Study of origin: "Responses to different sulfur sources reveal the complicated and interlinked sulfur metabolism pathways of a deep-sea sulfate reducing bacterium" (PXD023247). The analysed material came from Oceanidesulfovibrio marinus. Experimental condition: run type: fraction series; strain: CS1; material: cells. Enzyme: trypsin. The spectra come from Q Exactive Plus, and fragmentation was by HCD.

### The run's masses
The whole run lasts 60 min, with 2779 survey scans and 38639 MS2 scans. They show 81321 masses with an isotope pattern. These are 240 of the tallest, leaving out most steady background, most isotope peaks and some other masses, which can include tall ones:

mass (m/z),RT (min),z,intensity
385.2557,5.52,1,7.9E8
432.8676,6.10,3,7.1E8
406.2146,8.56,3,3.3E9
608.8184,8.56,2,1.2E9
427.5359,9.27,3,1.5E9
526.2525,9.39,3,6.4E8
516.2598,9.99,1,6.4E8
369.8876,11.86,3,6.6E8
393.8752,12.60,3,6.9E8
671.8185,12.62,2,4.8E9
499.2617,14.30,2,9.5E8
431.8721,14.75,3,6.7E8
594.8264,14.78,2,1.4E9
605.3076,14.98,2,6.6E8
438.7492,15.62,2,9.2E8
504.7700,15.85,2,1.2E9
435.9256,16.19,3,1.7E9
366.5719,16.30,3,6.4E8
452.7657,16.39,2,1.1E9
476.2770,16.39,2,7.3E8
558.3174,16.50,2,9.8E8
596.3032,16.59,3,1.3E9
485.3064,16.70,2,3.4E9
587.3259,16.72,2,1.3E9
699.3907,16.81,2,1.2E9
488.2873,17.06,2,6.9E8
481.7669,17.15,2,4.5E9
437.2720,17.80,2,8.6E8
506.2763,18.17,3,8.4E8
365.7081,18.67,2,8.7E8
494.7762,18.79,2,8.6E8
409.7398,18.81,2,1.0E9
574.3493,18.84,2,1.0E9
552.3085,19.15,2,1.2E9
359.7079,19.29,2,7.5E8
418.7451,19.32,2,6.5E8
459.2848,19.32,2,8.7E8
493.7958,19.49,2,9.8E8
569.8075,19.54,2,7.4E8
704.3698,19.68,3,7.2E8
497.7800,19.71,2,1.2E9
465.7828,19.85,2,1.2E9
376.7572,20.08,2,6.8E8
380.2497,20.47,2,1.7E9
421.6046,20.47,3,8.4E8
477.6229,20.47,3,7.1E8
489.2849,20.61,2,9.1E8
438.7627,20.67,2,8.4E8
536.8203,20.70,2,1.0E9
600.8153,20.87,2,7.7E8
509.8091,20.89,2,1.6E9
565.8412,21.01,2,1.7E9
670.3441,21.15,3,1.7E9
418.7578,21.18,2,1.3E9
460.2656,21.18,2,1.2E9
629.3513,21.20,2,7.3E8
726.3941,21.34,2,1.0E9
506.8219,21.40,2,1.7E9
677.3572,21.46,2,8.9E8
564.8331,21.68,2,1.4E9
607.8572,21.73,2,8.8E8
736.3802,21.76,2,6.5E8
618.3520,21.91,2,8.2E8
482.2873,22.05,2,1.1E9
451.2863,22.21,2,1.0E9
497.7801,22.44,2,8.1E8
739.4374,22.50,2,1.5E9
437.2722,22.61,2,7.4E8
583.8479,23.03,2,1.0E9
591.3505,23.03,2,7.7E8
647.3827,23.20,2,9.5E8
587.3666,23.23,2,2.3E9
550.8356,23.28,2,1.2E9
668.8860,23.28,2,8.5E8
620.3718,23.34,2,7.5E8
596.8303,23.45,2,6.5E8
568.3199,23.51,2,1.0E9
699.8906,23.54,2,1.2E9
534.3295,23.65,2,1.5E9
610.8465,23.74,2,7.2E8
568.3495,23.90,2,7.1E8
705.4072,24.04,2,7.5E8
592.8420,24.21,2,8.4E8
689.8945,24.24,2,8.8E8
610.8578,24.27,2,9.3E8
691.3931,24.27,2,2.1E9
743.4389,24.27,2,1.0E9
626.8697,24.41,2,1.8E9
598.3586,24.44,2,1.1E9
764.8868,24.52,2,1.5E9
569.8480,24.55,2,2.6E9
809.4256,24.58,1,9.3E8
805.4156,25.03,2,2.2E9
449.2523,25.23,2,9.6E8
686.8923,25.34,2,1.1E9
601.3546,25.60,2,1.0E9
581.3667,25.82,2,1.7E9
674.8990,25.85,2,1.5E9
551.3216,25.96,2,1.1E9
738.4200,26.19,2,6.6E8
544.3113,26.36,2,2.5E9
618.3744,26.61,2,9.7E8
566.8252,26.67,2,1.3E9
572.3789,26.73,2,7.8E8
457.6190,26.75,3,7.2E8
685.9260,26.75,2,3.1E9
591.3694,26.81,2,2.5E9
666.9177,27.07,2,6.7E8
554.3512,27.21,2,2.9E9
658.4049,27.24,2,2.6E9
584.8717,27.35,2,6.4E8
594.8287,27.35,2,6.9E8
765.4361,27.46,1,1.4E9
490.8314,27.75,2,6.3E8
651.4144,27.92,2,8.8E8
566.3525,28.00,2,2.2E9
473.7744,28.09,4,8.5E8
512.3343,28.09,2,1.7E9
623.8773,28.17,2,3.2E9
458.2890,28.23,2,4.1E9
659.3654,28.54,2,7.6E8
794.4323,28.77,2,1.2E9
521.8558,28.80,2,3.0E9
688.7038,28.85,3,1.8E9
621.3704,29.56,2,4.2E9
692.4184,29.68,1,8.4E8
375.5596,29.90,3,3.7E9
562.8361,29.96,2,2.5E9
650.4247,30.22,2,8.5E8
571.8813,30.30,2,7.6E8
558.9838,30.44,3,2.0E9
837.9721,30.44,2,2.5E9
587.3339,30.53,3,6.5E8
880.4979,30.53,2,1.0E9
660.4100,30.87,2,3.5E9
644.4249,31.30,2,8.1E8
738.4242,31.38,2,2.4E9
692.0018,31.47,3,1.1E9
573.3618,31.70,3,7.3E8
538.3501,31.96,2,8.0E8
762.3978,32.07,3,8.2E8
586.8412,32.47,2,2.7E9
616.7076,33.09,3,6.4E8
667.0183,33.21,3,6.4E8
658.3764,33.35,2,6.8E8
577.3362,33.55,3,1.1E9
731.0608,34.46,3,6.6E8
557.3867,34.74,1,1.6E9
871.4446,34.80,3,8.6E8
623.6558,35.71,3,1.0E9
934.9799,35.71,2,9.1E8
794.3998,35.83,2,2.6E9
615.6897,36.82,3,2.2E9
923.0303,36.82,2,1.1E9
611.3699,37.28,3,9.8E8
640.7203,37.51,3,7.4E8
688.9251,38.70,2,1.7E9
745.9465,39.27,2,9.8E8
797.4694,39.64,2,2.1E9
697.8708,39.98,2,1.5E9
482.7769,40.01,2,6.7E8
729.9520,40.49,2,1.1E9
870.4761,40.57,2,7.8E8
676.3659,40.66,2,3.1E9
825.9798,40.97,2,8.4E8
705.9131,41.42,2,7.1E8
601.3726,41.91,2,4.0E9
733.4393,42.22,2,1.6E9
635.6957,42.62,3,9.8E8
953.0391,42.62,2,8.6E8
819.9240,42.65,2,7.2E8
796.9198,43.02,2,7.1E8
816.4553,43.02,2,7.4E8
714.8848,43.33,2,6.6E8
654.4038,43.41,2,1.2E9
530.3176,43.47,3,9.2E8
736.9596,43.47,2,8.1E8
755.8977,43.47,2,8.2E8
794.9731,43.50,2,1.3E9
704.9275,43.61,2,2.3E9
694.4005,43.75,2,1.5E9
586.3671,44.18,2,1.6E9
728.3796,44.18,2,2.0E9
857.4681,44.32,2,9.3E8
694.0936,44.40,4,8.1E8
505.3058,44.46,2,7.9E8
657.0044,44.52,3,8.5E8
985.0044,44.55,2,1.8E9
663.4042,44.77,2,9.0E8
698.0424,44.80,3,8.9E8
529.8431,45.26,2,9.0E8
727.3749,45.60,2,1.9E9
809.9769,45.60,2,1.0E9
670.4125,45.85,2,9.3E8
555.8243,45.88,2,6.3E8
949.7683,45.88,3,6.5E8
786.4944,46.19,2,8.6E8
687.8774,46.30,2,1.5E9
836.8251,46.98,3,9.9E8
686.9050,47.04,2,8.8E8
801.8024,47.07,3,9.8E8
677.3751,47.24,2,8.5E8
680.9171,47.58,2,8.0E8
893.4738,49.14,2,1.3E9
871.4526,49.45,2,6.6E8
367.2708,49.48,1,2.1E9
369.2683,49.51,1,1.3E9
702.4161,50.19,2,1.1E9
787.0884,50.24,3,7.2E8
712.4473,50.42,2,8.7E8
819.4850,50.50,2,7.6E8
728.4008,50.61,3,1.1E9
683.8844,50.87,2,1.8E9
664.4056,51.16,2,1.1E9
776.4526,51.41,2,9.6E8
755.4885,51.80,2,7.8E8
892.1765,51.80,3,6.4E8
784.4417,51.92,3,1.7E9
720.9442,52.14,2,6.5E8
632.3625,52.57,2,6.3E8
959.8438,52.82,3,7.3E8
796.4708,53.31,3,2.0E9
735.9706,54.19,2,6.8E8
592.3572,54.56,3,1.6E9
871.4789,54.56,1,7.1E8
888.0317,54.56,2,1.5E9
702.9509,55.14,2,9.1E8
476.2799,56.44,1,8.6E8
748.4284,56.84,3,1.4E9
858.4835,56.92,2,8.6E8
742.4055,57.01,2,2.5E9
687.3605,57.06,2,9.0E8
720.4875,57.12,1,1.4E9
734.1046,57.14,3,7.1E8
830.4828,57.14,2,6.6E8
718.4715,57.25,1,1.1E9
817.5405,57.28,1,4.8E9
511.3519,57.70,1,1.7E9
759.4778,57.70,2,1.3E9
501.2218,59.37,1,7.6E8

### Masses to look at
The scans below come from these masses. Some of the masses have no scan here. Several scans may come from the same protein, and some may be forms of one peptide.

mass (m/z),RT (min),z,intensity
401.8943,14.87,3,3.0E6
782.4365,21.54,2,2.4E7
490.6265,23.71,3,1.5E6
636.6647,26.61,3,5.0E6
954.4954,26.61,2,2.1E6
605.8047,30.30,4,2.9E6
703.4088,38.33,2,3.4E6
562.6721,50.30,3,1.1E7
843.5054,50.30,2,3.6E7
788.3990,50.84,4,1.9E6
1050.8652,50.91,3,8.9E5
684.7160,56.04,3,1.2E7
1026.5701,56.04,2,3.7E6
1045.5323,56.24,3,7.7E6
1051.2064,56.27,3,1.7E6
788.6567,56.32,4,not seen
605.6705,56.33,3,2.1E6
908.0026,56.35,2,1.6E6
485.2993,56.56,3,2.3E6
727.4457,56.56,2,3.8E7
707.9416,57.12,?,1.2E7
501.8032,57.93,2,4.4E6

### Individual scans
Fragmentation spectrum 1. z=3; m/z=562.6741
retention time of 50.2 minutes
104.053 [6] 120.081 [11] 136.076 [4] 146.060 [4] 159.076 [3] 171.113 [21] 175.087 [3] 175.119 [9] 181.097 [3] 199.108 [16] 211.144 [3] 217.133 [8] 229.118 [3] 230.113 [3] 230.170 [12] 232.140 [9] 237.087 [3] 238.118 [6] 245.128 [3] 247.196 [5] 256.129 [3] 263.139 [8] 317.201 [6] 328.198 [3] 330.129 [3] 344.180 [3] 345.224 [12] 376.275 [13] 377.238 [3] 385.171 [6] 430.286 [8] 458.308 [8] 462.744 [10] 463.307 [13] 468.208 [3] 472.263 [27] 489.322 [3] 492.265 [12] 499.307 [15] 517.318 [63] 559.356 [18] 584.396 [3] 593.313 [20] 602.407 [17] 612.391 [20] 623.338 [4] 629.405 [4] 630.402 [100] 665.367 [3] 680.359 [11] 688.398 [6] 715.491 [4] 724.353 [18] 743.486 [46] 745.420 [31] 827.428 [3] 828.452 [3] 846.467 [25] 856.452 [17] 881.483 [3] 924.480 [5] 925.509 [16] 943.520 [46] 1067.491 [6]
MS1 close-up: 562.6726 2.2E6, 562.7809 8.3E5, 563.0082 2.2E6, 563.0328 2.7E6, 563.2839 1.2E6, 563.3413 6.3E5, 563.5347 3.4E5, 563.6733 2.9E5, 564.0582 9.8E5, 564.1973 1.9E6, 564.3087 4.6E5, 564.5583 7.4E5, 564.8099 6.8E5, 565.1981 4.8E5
Peak labels: y1 +R = 175.119 | y2 +G = 232.140 | y3 +L = 345.224 | y4 +I = 458.308 | y5 +T = 559.356 | y6 +E = 688.398 | y7 +G = 745.420 | y8 +T = 846.467 | y9 +P = 943.520 | y9++ = 472.263 | b1 +[TMT6plex]-S = 317.201 | b2 +L = 430.286 | b3 +S = 517.318 | b4 +I = 630.402 | b5 +L = 743.486 | y3-NH3 = 328.198 | y8-H2O = 828.452 | y9-H2O = 925.509 | b3-H2O = 499.307 | b4-H2O = 612.391 | a3 = 489.322 | a4 = 602.407 | a5 = 715.491 | internal-TG = 159.076 | internal-LG = 171.113 | internal-PT-H2O = 181.097 | internal-PT = 199.108 | internal-LP = 211.144 | internal-PTG-H2O = 238.118 | internal-PTG = 256.129 | internal-ETI = 344.180 | internal-PTGE = 385.171 | whole tag = 230.170
Ranking:
1. [TMT6plex]-SLSILPTGETILGR - near certain

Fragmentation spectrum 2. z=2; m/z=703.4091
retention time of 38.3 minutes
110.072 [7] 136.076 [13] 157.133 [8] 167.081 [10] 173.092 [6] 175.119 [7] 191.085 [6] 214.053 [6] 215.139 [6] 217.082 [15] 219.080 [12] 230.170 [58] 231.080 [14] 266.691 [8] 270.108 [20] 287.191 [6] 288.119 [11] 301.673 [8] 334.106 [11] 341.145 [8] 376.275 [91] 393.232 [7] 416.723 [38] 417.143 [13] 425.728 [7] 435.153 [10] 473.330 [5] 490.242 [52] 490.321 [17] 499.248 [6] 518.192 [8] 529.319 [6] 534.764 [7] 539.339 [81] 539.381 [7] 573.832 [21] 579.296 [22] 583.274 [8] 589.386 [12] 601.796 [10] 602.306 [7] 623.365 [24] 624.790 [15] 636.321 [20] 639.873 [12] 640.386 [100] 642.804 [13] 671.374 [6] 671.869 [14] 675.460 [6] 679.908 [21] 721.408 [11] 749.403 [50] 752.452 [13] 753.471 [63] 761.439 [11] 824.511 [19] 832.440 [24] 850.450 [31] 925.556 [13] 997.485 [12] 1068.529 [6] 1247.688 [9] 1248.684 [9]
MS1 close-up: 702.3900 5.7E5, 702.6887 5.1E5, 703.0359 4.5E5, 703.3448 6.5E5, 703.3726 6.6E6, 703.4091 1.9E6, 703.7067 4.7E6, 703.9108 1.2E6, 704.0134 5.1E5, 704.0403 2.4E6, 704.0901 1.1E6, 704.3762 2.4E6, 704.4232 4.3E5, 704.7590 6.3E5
Peak labels: y1 +K[TMT6plex] = 376.275 | y4 +LSV = 675.460 | b1 +[TMT6plex]-G = 287.191 | b3 +WE = 602.306 | whole tag = 230.170
Ranking:
1. [TMT6plex]-GWEELSVK[TMT6plex] - long shot
Looks chimeric with: [TMT6plex]-YADGLTM[Oxidation]ADTAITYK[TMT6plex], charge 3, m/z 703.37; its peaks: y2 = 539.339 | b3 = 579.296 | b4 = 636.321 | y3 = 640.386 | b5 = 749.403 | y4 = 753.471 | y5 = 824.511 | b6 = 850.450 | y6 = 925.556 | b7 = 997.485 | b8 = 1068.529

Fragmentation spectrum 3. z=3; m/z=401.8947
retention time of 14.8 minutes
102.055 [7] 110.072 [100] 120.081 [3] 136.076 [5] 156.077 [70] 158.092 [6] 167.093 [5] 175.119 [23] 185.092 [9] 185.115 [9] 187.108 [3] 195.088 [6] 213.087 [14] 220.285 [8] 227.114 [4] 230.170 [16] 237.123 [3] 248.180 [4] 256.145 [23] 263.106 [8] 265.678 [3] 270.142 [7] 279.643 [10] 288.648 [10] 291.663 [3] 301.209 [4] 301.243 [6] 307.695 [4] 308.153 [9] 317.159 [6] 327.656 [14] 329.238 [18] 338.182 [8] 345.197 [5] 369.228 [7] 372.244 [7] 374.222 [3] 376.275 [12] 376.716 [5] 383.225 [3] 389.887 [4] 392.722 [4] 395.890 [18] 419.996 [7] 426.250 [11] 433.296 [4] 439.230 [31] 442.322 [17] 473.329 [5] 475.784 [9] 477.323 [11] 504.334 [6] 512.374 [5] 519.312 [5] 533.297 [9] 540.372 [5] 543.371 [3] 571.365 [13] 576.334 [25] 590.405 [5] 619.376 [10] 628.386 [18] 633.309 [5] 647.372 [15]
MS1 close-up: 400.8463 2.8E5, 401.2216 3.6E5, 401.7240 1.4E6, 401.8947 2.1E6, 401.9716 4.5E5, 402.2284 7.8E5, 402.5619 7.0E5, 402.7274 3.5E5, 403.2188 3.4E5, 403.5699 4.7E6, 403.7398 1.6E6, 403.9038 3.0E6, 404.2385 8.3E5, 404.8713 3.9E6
Peak labels: y1 +R = 175.119 | y2 +Y = 338.182 | y3 +T = 439.230 | y4++ +H = 288.648 | y5 +G = 633.309 | y5++ = 317.159 | b1 +[TMT6plex]-V = 329.238 | b2 +L = 442.322 | b3 +E = 571.365 | b4 +G = 628.386 | b5++ +H = 383.225 | y1-NH3 = 158.092 | y4-H2O++ = 279.643 | y5-H2O++ = 308.153 | b5-H2O++ = 374.222 | a1 = 301.243 | a3 = 543.371 | prec-H2O+++ = 395.890 | internal-GH-CO = 167.093 | internal-GH = 195.088 | imm(E) = 102.055 | imm(H) = 110.072 | imm(Y) = 136.076 | whole tag = 230.170
Ranking:
1. [TMT6plex]-VLEGHTYR - near certain

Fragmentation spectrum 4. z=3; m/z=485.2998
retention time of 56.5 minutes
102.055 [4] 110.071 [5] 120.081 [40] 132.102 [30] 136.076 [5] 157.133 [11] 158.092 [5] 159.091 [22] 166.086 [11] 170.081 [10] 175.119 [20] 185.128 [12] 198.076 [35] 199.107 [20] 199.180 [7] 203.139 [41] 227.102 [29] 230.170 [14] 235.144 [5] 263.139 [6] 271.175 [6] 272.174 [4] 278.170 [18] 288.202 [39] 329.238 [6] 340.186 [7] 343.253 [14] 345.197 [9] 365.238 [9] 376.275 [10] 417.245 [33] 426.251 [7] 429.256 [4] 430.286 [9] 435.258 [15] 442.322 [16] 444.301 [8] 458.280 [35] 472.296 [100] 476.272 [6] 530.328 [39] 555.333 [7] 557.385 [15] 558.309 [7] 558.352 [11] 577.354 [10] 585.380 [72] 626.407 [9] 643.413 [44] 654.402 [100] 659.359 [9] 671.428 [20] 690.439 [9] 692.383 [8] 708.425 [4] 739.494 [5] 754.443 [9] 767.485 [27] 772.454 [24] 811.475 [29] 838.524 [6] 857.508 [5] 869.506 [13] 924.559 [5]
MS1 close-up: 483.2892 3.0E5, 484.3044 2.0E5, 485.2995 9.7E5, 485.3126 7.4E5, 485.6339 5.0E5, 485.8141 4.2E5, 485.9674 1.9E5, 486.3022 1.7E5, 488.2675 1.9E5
Peak labels: y1 +R = 175.119 | y2 +L = 288.202 | y3 +E = 417.245 | y4 +I = 530.328 | y5 +L = 643.413 | y6 +E = 772.454 | y7 +P = 869.506 | y7++ = 435.258 | b1 +[TMT6plex]-L = 343.253 | b2 +E = 472.296 | b3 +I = 585.380 | b5 +PE = 811.475 | b6 +L = 924.559 | y1-NH3 = 158.092 | y2-NH3 = 271.175 | y6-H2O = 754.443 | y7-H2O++ = 426.251 | a2 = 444.301 | a3 = 557.385 | internal-PE-CO = 199.107 | internal-PE = 227.102 | internal-EIP = 340.186 | imm(E) = 102.055 | whole tag = 230.170
Ranking:
1. [TMT6plex]-LEIPELIELR - near certain

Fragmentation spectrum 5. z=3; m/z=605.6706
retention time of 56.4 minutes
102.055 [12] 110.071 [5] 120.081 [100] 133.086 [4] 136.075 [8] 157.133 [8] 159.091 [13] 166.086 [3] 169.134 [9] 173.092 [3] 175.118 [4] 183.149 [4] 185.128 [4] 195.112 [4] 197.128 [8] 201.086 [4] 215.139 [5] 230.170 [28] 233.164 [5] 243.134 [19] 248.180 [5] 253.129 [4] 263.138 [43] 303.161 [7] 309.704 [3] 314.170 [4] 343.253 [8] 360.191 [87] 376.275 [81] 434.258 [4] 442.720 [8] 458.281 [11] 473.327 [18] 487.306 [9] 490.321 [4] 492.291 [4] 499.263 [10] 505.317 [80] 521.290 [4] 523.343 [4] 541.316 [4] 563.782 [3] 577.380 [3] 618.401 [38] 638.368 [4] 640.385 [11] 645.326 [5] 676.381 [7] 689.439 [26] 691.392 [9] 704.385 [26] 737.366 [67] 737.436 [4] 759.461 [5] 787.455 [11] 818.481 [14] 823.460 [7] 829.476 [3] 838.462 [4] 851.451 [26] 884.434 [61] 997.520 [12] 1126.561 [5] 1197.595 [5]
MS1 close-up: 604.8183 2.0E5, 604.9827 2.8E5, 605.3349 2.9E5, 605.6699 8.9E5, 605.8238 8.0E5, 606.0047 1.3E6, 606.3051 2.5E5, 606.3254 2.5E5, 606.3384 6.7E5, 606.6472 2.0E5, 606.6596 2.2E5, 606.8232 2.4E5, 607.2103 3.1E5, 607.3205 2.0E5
Peak labels: y1 +K[TMT6plex] = 376.275 | y2 +E = 505.317 | y3 +L = 618.401 | y3++ = 309.704 | y4 +A = 689.439 | y5 +E = 818.481 | b2 +[TMT6plex]-GF = 434.258 | b3 +S = 521.290 | b5 +TD = 737.366 | b6 +F = 884.434 | b7 +L = 997.520 | b8 +E = 1126.561 | b9 +A = 1197.595 | y2-H2O = 487.306 | internal-AL-CO = 157.133 | internal-EA-CO = 173.092 | internal-AL = 185.128 | internal-EA = 201.086 | internal-LE-CO = 215.139 | internal-LE = 243.134 | internal-LEA = 314.170 | imm(E) = 102.055 | imm(F) = 120.081 | whole tag = 230.170
Ranking:
1. [TMT6plex]-GFSTDFLEALEK[TMT6plex] - near certain

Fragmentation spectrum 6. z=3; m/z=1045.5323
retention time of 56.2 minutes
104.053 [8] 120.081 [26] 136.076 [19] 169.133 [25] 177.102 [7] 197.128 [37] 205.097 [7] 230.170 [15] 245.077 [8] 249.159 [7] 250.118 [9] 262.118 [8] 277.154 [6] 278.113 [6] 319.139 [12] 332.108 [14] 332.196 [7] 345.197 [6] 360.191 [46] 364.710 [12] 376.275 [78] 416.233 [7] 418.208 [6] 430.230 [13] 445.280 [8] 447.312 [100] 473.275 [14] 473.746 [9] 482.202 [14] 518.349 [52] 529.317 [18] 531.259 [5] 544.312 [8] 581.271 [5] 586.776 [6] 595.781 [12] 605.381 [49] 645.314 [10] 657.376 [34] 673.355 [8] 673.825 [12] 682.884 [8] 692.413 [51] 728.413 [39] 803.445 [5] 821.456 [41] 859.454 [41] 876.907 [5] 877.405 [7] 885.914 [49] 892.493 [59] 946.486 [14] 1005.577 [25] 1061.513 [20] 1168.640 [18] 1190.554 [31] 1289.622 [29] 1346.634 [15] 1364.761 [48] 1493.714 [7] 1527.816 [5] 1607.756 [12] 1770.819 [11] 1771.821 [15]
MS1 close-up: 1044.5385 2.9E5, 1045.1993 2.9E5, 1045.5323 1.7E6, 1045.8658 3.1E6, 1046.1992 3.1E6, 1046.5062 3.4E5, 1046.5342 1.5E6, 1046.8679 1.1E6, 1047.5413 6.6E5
Peak labels: y1 +K[TMT6plex] = 376.275 | y2 +A = 447.312 | y3 +A = 518.349 | y4 +S = 605.381 | y5 +S = 692.413 | y6 +E = 821.456 | y7 +A = 892.493 | y8 +L = 1005.577 | y9 +Y = 1168.640 | y11 +PV = 1364.761 | y11++ = 682.884 | y12 +Y = 1527.816 | b1 +[TMT6plex]-D = 345.197 | b2 +A = 416.233 | b3 +L = 529.317 | b4 +Q = 657.376 | b5 +A = 728.413 | b6 +M = 859.454 | b7 +S = 946.486 | b8 +D = 1061.513 | b9 +E = 1190.554 | b10 +V = 1289.622 | b11 +G = 1346.634 | b12 +F = 1493.714 | b13 +N = 1607.756 | b14 +Y = 1770.819 | y6-H2O = 803.445 | internal-PV-CO = 169.133 | internal-GF-CO = 177.102 | internal-PV = 197.128 | internal-GF = 205.097 | internal-DE = 245.077 | internal-YL-CO = 249.159 | internal-NY-CO = 250.118 | internal-FN = 262.118 | internal-YL = 277.154 | internal-NY = 278.113 | internal-GFN = 319.139 | internal-SDE = 332.108 | internal-YPV = 360.191 | internal-VGFN = 418.208 | internal-PVYL = 473.275 | internal-GFNY = 482.202 | internal-PVYLA = 544.312 | internal-PVYLAE = 673.355 | imm(M) = 104.053 | imm(F) = 120.081 | imm(Y) = 136.076 | whole tag = 230.170 | b14 iso1 = 1771.821
Ranking:
1. [TMT6plex]-DALQAMSDEVGFNYPVYLAESSAAK[TMT6plex] - near certain

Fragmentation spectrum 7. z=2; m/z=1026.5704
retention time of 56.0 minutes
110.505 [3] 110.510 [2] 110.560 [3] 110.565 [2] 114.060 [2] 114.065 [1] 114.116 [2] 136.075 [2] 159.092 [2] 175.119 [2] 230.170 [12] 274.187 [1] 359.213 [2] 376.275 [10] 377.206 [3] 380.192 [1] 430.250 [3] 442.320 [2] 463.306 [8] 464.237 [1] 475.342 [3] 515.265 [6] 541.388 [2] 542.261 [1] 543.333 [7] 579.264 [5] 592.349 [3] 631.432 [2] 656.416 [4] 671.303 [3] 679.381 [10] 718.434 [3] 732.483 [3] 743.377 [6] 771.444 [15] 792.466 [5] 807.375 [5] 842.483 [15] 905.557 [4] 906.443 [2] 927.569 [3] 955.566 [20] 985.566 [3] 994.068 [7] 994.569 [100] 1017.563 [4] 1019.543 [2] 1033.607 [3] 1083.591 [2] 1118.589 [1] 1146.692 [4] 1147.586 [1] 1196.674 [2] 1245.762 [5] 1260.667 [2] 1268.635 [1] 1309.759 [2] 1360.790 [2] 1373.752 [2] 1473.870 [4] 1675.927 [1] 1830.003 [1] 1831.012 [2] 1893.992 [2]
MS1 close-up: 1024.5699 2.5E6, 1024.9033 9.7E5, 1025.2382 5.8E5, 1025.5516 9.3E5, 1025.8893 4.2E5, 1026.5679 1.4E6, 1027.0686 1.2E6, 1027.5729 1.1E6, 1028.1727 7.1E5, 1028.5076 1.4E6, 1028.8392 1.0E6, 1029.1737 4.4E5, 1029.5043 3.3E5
Peak labels: y1 +K[TMT6plex] = 376.275 | y2 +S = 463.306 | y3 +E = 592.349 | y4 +S = 679.381 | y5 +I = 792.466 | y6 +L = 905.557 | y7 +Q = 1033.607 | y8 +L = 1146.692 | y9 +V = 1245.762 | y10 +D = 1360.790 | y11 +L = 1473.870 | y13 +SD = 1675.927 | b1 +[TMT6plex]-M[Oxidation] = 377.206 | b2 +S = 464.237 | b3 +D = 579.264 | b5 +LD = 807.375 | b6 +V = 906.443 | b8 +LQ = 1147.586 | b9 +L = 1260.667 | b10 +I = 1373.752 | b3-CH4SO = 515.265 | b5-CH4SO = 743.377 | b8-CH4SO = 1083.591 | b9-CH4SO = 1196.674 | b10-CH4SO = 1309.759 | prec-CH4SO++ = 994.569 | prec-H2O++ = 1017.563 | whole tag = 230.170
Ranking:
1. [TMT6plex]-M[Oxidation]SDLDVLQLISESK[TMT6plex] - near certain

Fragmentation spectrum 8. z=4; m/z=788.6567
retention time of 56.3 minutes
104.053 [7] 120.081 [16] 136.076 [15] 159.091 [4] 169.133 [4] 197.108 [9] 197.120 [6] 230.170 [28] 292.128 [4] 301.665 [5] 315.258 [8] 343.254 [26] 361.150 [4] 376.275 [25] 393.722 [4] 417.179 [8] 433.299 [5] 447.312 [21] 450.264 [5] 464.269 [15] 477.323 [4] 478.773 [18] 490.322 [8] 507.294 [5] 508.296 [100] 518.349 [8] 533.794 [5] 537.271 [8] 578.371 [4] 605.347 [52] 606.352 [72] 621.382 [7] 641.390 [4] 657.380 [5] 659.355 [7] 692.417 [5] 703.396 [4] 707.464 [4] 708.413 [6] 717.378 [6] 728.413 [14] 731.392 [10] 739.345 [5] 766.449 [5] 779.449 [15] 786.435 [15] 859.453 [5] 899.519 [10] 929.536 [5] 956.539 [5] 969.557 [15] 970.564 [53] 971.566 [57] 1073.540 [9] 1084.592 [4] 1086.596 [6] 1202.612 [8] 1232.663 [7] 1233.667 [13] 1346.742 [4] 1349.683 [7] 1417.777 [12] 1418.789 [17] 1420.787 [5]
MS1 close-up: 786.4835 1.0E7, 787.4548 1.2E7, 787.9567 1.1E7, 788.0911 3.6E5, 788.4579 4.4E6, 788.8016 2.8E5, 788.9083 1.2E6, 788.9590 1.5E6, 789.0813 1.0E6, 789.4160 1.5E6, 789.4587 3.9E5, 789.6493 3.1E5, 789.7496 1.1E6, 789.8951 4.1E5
Peak labels: y1 +K[TMT6plex] = 376.275 | y2 +A = 447.312 | y3 +A = 518.349 | y5 +SS = 692.417 | b4 = 657.380 | b5 +A = 728.413 | y11-H2O = 1346.742 | imm(M) = 104.053 | imm(F) = 120.081 | imm(Y) = 136.076 | whole tag = 230.170
Ranking:
1. [TMT6plex]-DALQAM[Oxidation]SDEVGFNYPVYLAESSAAK[TMT6plex] at M+1 - toss-up

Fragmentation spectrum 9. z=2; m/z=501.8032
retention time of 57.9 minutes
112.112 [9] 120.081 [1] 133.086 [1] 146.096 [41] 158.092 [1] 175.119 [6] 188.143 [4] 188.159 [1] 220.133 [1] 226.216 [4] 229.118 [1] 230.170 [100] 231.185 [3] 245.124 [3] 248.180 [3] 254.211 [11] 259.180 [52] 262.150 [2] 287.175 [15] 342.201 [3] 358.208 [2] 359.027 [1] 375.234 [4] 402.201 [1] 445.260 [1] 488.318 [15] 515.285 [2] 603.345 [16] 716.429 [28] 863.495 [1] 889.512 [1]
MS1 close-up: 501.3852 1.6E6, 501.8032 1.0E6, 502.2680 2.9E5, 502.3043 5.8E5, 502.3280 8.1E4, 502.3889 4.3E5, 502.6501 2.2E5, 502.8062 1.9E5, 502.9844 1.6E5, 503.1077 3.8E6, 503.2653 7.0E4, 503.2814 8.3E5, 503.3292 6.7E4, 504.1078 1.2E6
Peak labels: none
Ranking: unidentified

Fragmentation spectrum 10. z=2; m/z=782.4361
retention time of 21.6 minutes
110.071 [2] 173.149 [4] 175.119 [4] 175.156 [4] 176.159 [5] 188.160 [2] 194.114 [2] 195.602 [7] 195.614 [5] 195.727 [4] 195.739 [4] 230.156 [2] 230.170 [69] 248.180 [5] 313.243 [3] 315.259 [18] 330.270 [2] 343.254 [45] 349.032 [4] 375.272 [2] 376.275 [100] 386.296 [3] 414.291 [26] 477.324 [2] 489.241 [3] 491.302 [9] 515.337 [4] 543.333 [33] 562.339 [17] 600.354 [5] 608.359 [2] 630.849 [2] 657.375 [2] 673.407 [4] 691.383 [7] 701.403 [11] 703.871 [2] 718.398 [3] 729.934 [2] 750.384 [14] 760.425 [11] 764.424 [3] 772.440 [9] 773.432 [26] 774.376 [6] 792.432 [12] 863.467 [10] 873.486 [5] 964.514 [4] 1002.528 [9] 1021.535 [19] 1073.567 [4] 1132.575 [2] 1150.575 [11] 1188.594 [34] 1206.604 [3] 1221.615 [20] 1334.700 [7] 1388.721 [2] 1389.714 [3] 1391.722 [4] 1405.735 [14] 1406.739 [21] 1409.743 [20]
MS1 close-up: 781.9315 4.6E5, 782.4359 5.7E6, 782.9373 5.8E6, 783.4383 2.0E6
Peak labels: y1 +K[TMT6plex] = 376.275 | y2 +D = 491.302 | y3 +A = 562.339 | y4 +E = 691.383 | y5 +T = 792.432 | y6 +A = 863.467 | y7 +T = 964.514 | y8 +G = 1021.535 | y9 +E = 1150.575 | y10 +A = 1221.615 | b1 +[TMT6plex]-L = 343.254 | b2 +A = 414.291 | b3 +E = 543.333 | b4 +G = 600.354 | b5 +T = 701.403 | b6 +A = 772.440 | b7 +T = 873.486 | b8 +E = 1002.528 | b9 +A = 1073.567 | b10 +D = 1188.594 | y9-H2O = 1132.575 | a1 = 315.259 | a2 = 386.296 | a3 = 515.337 | a5 = 673.407 | prec-H2O++ = 773.432 | whole tag = 230.170
Ranking:
1. [TMT6plex]-LAEGTATEADK[TMT6plex] - near certain

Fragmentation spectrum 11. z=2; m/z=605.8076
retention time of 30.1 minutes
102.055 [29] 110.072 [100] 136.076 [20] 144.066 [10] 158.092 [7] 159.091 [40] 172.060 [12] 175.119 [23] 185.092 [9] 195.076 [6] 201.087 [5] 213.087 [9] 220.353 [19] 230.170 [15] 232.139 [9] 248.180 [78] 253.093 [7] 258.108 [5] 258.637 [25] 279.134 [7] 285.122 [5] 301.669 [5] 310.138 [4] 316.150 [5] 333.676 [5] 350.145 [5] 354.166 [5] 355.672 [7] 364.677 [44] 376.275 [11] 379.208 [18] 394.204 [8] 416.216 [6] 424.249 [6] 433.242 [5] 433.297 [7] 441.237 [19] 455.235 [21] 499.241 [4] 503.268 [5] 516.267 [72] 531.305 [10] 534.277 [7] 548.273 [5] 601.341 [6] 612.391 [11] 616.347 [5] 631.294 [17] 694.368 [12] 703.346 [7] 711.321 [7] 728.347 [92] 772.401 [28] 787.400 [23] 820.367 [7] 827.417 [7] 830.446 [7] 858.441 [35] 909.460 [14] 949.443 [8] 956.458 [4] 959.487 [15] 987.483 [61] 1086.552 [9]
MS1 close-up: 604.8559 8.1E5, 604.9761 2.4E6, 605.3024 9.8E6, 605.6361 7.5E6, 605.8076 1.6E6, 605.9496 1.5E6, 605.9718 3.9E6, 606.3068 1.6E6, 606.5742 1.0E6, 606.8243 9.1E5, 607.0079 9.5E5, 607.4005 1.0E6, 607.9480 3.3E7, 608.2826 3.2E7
Peak labels: none
Ranking: unidentified

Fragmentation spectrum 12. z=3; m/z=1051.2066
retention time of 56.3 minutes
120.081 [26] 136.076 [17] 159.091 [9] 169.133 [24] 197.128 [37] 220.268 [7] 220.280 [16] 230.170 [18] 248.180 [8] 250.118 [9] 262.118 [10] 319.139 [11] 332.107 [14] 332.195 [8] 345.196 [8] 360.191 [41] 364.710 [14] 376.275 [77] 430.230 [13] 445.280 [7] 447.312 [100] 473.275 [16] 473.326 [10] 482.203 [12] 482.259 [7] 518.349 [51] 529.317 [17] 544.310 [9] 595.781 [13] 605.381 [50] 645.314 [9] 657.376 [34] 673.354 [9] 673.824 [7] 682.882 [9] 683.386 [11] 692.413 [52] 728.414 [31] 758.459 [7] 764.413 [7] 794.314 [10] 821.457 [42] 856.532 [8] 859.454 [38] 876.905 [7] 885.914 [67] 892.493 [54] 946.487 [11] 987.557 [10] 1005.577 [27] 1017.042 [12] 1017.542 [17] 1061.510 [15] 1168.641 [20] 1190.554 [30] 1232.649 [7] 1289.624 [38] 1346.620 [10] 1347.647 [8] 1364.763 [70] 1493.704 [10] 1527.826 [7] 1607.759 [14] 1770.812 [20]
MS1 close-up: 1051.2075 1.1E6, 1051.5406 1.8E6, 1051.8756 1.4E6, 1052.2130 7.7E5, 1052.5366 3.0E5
Peak labels: y1 +K[TMT6plex] = 376.275 | y2 +A = 447.312 | y3 +A = 518.349 | y4 +S = 605.381 | y5 +S = 692.413 | y6 +E = 821.457 | y7 +A = 892.493 | y8 +L = 1005.577 | y9 +Y = 1168.641 | b1 +[TMT6plex]-D = 345.196 | b3 +AL = 529.317 | b4 +Q = 657.376 | b5 +A = 728.414 | b6 +M = 859.454 | b7 +S = 946.487 | b8 +D = 1061.510 | b9 +E = 1190.554 | b10 +V = 1289.624 | b12 +GF = 1493.704 | b13 +N = 1607.759 | b14 +Y = 1770.812 | y8-H2O = 987.557 | internal-FN = 262.118 | internal-GFN = 319.139 | internal-SDE = 332.107 | internal-GFNY = 482.203 | imm(F) = 120.081 | imm(Y) = 136.076 | whole tag = 230.170
Ranking:
1. [TMT6plex]-DALQAMSDEVGFNYP[Oxidation]VYLAESSAAK[TMT6plex] at M+1 - very likely

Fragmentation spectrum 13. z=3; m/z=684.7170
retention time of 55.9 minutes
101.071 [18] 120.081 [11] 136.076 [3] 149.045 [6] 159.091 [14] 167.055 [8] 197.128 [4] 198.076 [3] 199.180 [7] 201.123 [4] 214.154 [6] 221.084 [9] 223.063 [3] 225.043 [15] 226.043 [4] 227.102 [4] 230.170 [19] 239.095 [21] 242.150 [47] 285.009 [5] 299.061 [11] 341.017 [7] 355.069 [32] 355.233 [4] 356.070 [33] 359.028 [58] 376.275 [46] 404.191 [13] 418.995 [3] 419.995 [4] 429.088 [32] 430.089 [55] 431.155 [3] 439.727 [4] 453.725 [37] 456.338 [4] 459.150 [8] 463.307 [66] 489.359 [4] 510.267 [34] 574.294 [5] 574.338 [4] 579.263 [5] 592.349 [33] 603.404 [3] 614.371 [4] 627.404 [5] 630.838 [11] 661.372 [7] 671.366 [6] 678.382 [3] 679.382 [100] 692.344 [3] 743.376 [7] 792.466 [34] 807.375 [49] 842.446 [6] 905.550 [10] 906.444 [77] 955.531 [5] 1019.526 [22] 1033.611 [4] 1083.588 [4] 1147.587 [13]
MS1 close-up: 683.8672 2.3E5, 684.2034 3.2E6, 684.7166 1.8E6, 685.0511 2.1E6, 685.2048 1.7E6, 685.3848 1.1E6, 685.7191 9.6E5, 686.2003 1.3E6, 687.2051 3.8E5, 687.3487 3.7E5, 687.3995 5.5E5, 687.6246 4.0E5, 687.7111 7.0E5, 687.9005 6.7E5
Same neutral mass as scan 7, at another charge and at about the same time. Recurring here: scan 7's b8, y1, y2, y3, y4, y5, y6 and y7.
Peak labels: y1 +K[TMT6plex] = 376.275 | y2 +S = 463.307 | y3 +E = 592.349 | y4 +S = 679.382 | y5 +I = 792.466 | y6 +L = 905.550 | y7 +Q = 1033.611 | b3 +[TMT6plex]-M[Oxidation]SD = 579.263 | b4 +L = 692.344 | b5 +D = 807.375 | b6 +V = 906.444 | b7 +L = 1019.526 | b8 +Q = 1147.587 | y3-H2O = 574.338 | y4-H2O = 661.372 | b5-CH4SO = 743.376 | b6-CH4SO = 842.446 | b7-CH4SO = 955.531 | b8-CH4SO = 1083.588 | internal-IS = 201.123 | internal-LQ-CO = 214.154 | internal-LQ = 242.150 | internal-LQL = 355.233 | imm(Q) = 101.071 | whole tag = 230.170
Ranking:
1. [TMT6plex]-M[Oxidation]SDLDVLQLISESK[TMT6plex] - near certain

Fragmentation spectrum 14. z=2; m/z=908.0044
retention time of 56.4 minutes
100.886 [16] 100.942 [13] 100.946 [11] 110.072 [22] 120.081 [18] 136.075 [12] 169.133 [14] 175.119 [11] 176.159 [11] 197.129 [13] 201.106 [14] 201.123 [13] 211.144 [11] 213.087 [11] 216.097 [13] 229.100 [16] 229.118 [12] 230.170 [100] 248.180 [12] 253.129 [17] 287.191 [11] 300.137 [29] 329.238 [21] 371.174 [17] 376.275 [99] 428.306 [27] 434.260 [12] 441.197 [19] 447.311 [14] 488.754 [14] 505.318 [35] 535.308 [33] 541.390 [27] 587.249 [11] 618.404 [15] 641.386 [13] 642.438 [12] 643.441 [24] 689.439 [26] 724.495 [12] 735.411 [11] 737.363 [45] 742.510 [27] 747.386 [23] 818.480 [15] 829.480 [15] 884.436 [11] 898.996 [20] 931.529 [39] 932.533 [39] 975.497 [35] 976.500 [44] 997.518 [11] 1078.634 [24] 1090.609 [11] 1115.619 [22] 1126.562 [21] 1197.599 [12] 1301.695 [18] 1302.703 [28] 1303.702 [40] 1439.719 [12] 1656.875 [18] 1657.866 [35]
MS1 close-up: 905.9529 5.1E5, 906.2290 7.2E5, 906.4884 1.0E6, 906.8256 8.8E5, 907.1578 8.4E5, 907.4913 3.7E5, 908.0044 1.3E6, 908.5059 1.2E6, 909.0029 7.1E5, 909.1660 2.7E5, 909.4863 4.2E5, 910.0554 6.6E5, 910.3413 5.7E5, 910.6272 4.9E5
Same neutral mass as scan 5, in a different charge state and at about the same time. Shared peaks include that scan's b7, b8, b9, y1, y2, y3, y4 and y5.
Peak labels: y1 +K[TMT6plex] = 376.275 | y2 +E = 505.318 | y3 +L = 618.404 | y4 +A = 689.439 | y5 +E = 818.480 | y7 +FL = 1078.634 | b1 +[TMT6plex]-G = 287.191 | b2 +F = 434.260 | b5 +STD = 737.363 | b6 +F = 884.436 | b7 +L = 997.518 | b8 +E = 1126.562 | b9 +A = 1197.599 | b11 +LE = 1439.719 | prec-H2O++ = 898.996 | imm(F) = 120.081 | whole tag = 230.170
Ranking:
1. [TMT6plex]-GFSTDFLEALEK[TMT6plex] - near certain
Looks chimeric with: [TMT6plex]-ASFPDLDLSQIPMAAPVTEEK[TMT6plex], charge 3, m/z 906.49; its peaks: b3 = 535.308 | y4 = 735.411 | b5 = 747.386 | y6 = 931.529 | b7 = 975.497 | y10 = 1301.695

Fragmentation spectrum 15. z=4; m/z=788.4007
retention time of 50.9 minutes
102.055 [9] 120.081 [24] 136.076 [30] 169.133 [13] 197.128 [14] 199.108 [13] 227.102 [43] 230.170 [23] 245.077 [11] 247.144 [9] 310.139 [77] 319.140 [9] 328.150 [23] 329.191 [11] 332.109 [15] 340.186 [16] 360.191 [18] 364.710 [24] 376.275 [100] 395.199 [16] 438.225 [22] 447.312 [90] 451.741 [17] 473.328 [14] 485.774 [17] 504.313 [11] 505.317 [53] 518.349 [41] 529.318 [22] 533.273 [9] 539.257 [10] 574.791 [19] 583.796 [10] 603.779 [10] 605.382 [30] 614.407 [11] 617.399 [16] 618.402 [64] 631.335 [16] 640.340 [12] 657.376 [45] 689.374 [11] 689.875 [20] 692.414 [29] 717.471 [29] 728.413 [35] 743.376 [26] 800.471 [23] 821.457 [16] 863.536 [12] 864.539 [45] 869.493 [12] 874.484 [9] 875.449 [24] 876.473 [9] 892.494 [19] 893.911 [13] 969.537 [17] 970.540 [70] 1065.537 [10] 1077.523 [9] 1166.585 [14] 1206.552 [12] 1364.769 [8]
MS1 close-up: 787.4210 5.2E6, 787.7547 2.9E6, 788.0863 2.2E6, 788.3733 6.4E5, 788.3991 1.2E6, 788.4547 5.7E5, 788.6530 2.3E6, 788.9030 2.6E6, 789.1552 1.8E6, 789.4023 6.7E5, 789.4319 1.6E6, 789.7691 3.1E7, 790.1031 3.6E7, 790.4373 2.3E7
Compared with scan 6, the neutral mass is about 16.00 Da heavier. Recurring here: scan 6's y1, y2, y3, y4, y5, y6, y7 and y11. Shifted by that mass: that scan's b6 to 875.449, b9 to 1206.552.
Peak labels: y1 +K[TMT6plex] = 376.275 | y2 +A = 447.312 | y3 +A = 518.349 | y4 +S = 605.382 | y5 +S = 692.414 | y6 +E = 821.457 | y7 +A = 892.494 | y11 = 1364.769 | b3 +[TMT6plex]-DAL = 529.318 | b4 +Q = 657.376 | b5 +A = 728.413 | b6 +M[Oxidation] = 875.449 | b9 +SDE = 1206.552 | y7-H2O = 874.484 | internal-GFN = 319.140 | internal-SDE = 332.109 | internal-YPV = 360.191 | imm(E) = 102.055 | imm(F) = 120.081 | imm(Y) = 136.076 | whole tag = 230.170
Ranking:
1. [TMT6plex]-DALQAM[Oxidation]SDEVGFNYPVYLAESSAAK[TMT6plex] - near certain

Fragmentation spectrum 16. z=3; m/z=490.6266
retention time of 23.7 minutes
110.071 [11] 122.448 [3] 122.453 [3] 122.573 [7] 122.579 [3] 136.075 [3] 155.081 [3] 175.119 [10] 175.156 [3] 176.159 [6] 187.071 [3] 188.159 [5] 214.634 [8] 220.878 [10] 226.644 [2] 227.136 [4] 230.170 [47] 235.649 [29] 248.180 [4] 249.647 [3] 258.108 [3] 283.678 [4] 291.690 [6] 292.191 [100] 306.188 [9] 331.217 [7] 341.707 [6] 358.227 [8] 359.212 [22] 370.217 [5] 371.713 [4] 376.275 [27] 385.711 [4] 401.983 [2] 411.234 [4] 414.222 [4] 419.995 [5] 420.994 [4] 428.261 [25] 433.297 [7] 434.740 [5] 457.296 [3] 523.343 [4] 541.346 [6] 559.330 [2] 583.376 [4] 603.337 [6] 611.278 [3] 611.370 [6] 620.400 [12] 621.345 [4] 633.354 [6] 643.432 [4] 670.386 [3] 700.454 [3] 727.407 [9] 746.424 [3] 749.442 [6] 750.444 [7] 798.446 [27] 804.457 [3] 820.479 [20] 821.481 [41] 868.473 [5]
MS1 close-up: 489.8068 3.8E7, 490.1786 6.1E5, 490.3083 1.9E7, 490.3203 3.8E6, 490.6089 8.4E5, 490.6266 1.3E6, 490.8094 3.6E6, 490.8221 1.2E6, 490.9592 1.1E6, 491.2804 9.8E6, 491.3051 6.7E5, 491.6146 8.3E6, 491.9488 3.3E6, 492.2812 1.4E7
Peak labels: y1 +K[TMT6plex] = 376.275 | y2 +G = 433.297 | y4 +PL = 643.432 | y5 +G = 700.454 | b1 +[TMT6plex]-Q = 358.227 | b4 +FAG = 633.354 | b5++ +H = 385.711 | b6++ +G = 414.222 | y6-NH3 = 820.479 | imm(H) = 110.071 | whole tag = 230.170
Ranking:
1. [TMT6plex]-QFAGHGPLGK[TMT6plex] - near certain

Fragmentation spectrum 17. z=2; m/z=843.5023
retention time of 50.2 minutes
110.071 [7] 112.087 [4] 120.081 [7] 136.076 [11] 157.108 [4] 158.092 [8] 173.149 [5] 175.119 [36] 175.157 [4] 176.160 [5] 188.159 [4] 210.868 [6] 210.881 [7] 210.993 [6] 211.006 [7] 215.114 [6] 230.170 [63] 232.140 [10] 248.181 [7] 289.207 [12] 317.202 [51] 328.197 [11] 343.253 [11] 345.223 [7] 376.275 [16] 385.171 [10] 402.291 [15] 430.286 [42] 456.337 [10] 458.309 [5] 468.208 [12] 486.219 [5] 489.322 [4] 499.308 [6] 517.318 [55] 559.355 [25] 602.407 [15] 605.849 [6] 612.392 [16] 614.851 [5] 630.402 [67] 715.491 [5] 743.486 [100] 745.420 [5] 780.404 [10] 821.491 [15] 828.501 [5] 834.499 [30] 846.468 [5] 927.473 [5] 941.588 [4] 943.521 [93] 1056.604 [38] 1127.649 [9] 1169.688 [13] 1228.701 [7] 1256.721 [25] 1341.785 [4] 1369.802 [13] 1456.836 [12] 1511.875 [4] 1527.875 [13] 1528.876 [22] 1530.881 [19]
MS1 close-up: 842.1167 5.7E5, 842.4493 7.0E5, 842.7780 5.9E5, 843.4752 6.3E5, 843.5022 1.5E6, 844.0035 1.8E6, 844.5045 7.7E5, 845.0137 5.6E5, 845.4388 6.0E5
Same neutral mass as scan 1, at another charge and at about the same time. The peaks in common include scan 1's y1, y2, y3, y4, y5, y7, y8 and y9.
Peak labels: y1 +R = 175.119 | y2 +G = 232.140 | y3 +L = 345.223 | y4 +I = 458.309 | y5 +T = 559.355 | y7 +GE = 745.420 | y8 +T = 846.468 | y9 +P = 943.521 | y10 +L = 1056.604 | y11 +I = 1169.688 | y12 +S = 1256.721 | y13 +L = 1369.802 | b1 +[TMT6plex]-S = 317.202 | b2 +L = 430.286 | b3 +S = 517.318 | b4 +I = 630.402 | b5 +L = 743.486 | b7 +PT = 941.588 | b9 +GE = 1127.649 | b10 +T = 1228.701 | b11 +I = 1341.785 | b13 +LG = 1511.875 | y1-H2O = 157.108 | y1-NH3 = 158.092 | y2-NH3 = 215.114 | y3-NH3 = 328.197 | b3-H2O = 499.308 | b4-H2O = 612.392 | a1 = 289.207 | a2 = 402.291 | a3 = 489.322 | a4 = 602.407 | a5 = 715.491 | prec-H2O++ = 834.499 | internal-PTGE = 385.171 | internal-PTGET = 486.219 | imm(R-NH3) = 112.087 | whole tag = 230.170
Ranking:
1. [TMT6plex]-SLSILPTGETILGR - near certain

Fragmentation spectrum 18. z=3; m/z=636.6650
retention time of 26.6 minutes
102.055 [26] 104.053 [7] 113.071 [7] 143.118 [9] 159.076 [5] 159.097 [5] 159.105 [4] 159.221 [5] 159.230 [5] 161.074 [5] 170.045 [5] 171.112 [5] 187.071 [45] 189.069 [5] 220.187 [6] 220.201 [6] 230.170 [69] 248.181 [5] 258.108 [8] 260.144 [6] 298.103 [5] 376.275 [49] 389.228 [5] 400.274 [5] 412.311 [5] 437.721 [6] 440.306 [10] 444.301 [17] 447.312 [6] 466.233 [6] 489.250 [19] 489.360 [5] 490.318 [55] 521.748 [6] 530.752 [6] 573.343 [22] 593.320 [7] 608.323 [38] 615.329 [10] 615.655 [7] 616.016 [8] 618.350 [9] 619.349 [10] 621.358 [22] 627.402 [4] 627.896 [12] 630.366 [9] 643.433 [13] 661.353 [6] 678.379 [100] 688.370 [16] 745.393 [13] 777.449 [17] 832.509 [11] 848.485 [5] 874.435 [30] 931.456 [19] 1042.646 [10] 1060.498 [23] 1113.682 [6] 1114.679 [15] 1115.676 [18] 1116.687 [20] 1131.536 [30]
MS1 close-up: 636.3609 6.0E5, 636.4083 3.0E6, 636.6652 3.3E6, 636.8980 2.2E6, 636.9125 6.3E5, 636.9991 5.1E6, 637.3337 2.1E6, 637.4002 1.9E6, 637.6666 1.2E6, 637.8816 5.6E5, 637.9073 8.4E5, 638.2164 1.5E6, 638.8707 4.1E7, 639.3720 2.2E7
Peak labels: y1 +K[TMT6plex] = 376.275 | y2 +N = 490.318 | y3 +M = 621.358 | y4 +G = 678.379 | y5 +V = 777.449 | y5++ = 389.228 | y6 +A = 848.485 | b2 +[TMT6plex]-TI = 444.301 | b3 +E = 573.343 | b4 +N[Deamidated] = 688.370 | b5 +G = 745.393 | b6 +E = 874.435 | b7 +G = 931.456 | b8 +E = 1060.498 | b9 +A = 1131.536 | y4-NH3 = 661.353 | internal-AV-CO = 143.118 | internal-GE-CO = 159.076 | internal-GM-CO = 161.074 | internal-AV = 171.112 | internal-GE = 187.071 | internal-GM = 189.069 | internal-GEA = 258.108 | imm(E) = 102.055 | imm(M) = 104.053 | whole tag = 230.170
Ranking:
1. [TMT6plex]-TIEN[Deamidated]GEGEAVGMNK[TMT6plex] - near certain

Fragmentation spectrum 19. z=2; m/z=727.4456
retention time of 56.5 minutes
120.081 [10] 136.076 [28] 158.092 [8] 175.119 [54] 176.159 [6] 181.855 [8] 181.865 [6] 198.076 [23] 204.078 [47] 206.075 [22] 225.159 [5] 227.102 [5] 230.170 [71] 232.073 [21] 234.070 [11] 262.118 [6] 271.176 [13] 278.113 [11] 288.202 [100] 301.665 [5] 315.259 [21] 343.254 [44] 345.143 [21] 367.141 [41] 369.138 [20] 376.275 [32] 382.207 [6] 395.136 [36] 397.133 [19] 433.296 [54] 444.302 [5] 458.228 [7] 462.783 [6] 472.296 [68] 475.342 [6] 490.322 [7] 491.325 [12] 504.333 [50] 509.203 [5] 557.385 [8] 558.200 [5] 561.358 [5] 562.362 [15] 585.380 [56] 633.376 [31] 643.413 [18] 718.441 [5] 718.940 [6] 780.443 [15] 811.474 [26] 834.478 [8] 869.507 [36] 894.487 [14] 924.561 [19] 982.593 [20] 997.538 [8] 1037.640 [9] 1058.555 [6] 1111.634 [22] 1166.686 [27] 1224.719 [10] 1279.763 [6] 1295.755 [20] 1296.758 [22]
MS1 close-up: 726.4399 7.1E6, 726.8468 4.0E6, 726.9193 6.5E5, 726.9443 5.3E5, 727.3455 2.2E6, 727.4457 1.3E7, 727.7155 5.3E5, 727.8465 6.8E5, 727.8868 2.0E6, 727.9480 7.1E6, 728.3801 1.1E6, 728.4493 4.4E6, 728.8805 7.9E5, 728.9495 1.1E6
Same neutral mass as scan 4, at another charge and at about the same time. Shared peaks include that scan's b2, b3, b5, b6, y1, y2, y5 and y7.
Peak labels: y1 +R = 175.119 | y2 +L = 288.202 | y5 +LIE = 643.413 | y7 +PE = 869.507 | y8 +I = 982.593 | y9 +E = 1111.634 | b1 +[TMT6plex]-L = 343.254 | b2 +E = 472.296 | b3 +I = 585.380 | b5 +PE = 811.474 | b6 +L = 924.561 | b7 +I = 1037.640 | b8 +E = 1166.686 | b9 +L = 1279.763 | y1-NH3 = 158.092 | y2-NH3 = 271.176 | a1 = 315.259 | a2 = 444.302 | a3 = 557.385 | prec-H2O++ = 718.441 | internal-PE = 227.102 | whole tag = 230.170 | prec-H2O++ iso1 = 718.940
Ranking:
1. [TMT6plex]-LEIPELIELR - near certain

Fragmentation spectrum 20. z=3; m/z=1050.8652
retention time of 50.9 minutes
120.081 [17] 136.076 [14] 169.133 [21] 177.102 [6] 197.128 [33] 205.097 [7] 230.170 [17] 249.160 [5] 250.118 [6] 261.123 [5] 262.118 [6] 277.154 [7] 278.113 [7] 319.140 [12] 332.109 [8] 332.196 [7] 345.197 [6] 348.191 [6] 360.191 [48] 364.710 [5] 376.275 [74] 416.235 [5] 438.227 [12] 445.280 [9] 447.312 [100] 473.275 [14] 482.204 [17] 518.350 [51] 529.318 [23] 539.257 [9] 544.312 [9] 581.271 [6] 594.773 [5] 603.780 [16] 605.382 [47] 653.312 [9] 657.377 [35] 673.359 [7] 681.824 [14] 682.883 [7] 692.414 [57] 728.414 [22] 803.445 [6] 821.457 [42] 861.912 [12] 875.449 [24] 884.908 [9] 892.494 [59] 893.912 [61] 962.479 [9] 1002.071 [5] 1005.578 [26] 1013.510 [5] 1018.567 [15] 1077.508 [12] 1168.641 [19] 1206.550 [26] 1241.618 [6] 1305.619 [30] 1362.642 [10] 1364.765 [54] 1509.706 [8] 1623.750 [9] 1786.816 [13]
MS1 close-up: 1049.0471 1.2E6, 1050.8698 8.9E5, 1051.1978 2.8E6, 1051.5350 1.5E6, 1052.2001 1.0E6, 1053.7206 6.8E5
The same neutral mass as scan 15, at another charge and at about the same time. Shared peaks include scan 15's y1, y2, y3, y4, y5, y6, y7 and y11.
Peak labels: y1 +K[TMT6plex] = 376.275 | y2 +A = 447.312 | y3 +A = 518.350 | y4 +S = 605.382 | y5 +S = 692.414 | y6 +E = 821.457 | y7 +A = 892.494 | y8 +L = 1005.578 | y9 +Y = 1168.641 | y11 +PV = 1364.765 | y11++ = 682.883 | b1 +[TMT6plex]-D = 345.197 | b2 +A = 416.235 | b3 +L = 529.318 | b4 +Q = 657.377 | b5 +A = 728.414 | b6 +M[Oxidation] = 875.449 | b7 +S = 962.479 | b8 +D = 1077.508 | b9 +E = 1206.550 | b10 +V = 1305.619 | b11 +G = 1362.642 | b12 +F = 1509.706 | b13 +N = 1623.750 | b14 +Y = 1786.816 | y6-H2O = 803.445 | b8-CH4SO = 1013.510 | b10-CH4SO = 1241.618 | internal-PV-CO = 169.133 | internal-GF-CO = 177.102 | internal-PV = 197.128 | internal-GF = 205.097 | internal-YL-CO = 249.160 | internal-NY-CO = 250.118 | internal-YP = 261.123 | internal-FN = 262.118 | internal-YL = 277.154 | internal-NY = 278.113 | internal-GFN = 319.140 | internal-SDE = 332.109 | internal-YLA = 348.191 | internal-YPV = 360.191 | internal-PVYL = 473.275 | internal-GFNY = 482.204 | internal-PVYLA = 544.312 | internal-PVYLAE = 673.359 | imm(F) = 120.081 | imm(Y) = 136.076 | whole tag = 230.170
Ranking:
1. [TMT6plex]-DALQAM[Oxidation]SDEVGFNYPVYLAESSAAK[TMT6plex] - near certain

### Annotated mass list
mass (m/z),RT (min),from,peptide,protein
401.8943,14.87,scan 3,[TMT6plex]-VLEGHTYR,Sigma-54-dependent Fis family transcriptional regulator (A0A6P1ZGN0)
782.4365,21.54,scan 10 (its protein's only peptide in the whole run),[TMT6plex]-LAEGTATEADK[TMT6plex],Formylmethanofuran dehydrogenase (A0A6P1ZH80) (rests on one peptide)
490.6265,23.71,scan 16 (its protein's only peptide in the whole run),[TMT6plex]-QFAGHGPLGK[TMT6plex],Molybdopterin-containing oxidoreductase membrane anchor subunit (A0ABX6NF86) (rests on one peptide)
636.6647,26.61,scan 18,[TMT6plex]-TIEN[Deamidated]GEGEAVGMNK[TMT6plex],Phosphocholine cytidylyltransferase family protein (A0ABX6NBB6)
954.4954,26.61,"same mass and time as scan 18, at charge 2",[TMT6plex]-TIEN[Deamidated]GEGEAVGMNK[TMT6plex],Phosphocholine cytidylyltransferase family protein (A0ABX6NBB6)
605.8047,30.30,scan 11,unknown,-
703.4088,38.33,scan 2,[TMT6plex]-GWEELSVK[TMT6plex] (only a guess),"RNA polymerase sigma factor (A0ABX6NEJ9), if the peptide is right"
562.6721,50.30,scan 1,[TMT6plex]-SLSILPTGETILGR,Phosphocholine cytidylyltransferase family protein (A0ABX6NBB6)
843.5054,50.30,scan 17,[TMT6plex]-SLSILPTGETILGR,Phosphocholine cytidylyltransferase family protein (A0ABX6NBB6)
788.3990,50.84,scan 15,[TMT6plex]-DALQAM[Oxidation]SDEVGFNYPVYLAESSAAK[TMT6plex],TlpA family protein disulfide reductase (A0A6P1ZIT4)
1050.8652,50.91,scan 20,[TMT6plex]-DALQAM[Oxidation]SDEVGFNYPVYLAESSAAK[TMT6plex],TlpA family protein disulfide reductase (A0A6P1ZIT4)
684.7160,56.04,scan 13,[TMT6plex]-M[Oxidation]SDLDVLQLISESK[TMT6plex],TlpA family protein disulfide reductase (A0A6P1ZIT4)
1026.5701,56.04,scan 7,[TMT6plex]-M[Oxidation]SDLDVLQLISESK[TMT6plex],TlpA family protein disulfide reductase (A0A6P1ZIT4)
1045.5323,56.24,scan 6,[TMT6plex]-DALQAMSDEVGFNYPVYLAESSAAK[TMT6plex],TlpA family protein disulfide reductase (A0A6P1ZIT4)
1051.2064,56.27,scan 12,[TMT6plex]-DALQAMSDEVGFNYP[Oxidation]VYLAESSAAK[TMT6plex] at M+1,TlpA family protein disulfide reductase (A0A6P1ZIT4)
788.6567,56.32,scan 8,[TMT6plex]-DALQAM[Oxidation]SDEVGFNYPVYLAESSAAK[TMT6plex] at M+1 (uncertain),"TlpA family protein disulfide reductase (A0A6P1ZIT4), if the peptide is right"
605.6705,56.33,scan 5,[TMT6plex]-GFSTDFLEALEK[TMT6plex],Sigma-54-dependent Fis family transcriptional regulator (A0A6P1ZGN0)
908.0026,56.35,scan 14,[TMT6plex]-GFSTDFLEALEK[TMT6plex],Sigma-54-dependent Fis family transcriptional regulator (A0A6P1ZGN0)
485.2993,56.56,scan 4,[TMT6plex]-LEIPELIELR,TlpA family protein disulfide reductase (A0A6P1ZIT4)
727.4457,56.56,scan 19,[TMT6plex]-LEIPELIELR,TlpA family protein disulfide reductase (A0A6P1ZIT4)
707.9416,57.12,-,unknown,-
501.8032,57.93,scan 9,unknown,-

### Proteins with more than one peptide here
- Scans 1, 17 and 18: 2 peptides of Phosphocholine cytidylyltransferase family protein (E8L03_01310, A0ABX6NBB6). These scans cover residues 21-34 and 146-159 of its 223 residues.
- Scans 3, 5 and 14: 2 peptides of Sigma-54-dependent Fis family transcriptional regulator (DQK91_12275, A0A6P1ZGN0). These scans cover residues 251-258 and 335-346 of its 473 residues.
- Scans 4, 6, 7, 12, 13, 15, 19 and 20: 3 peptides of TlpA family protein disulfide reductase (DQK91_07265, A0A6P1ZIT4). These scans cover residues 98-111, 129-138 and 158-182 of its 223 residues. Scan 8 may belong here too.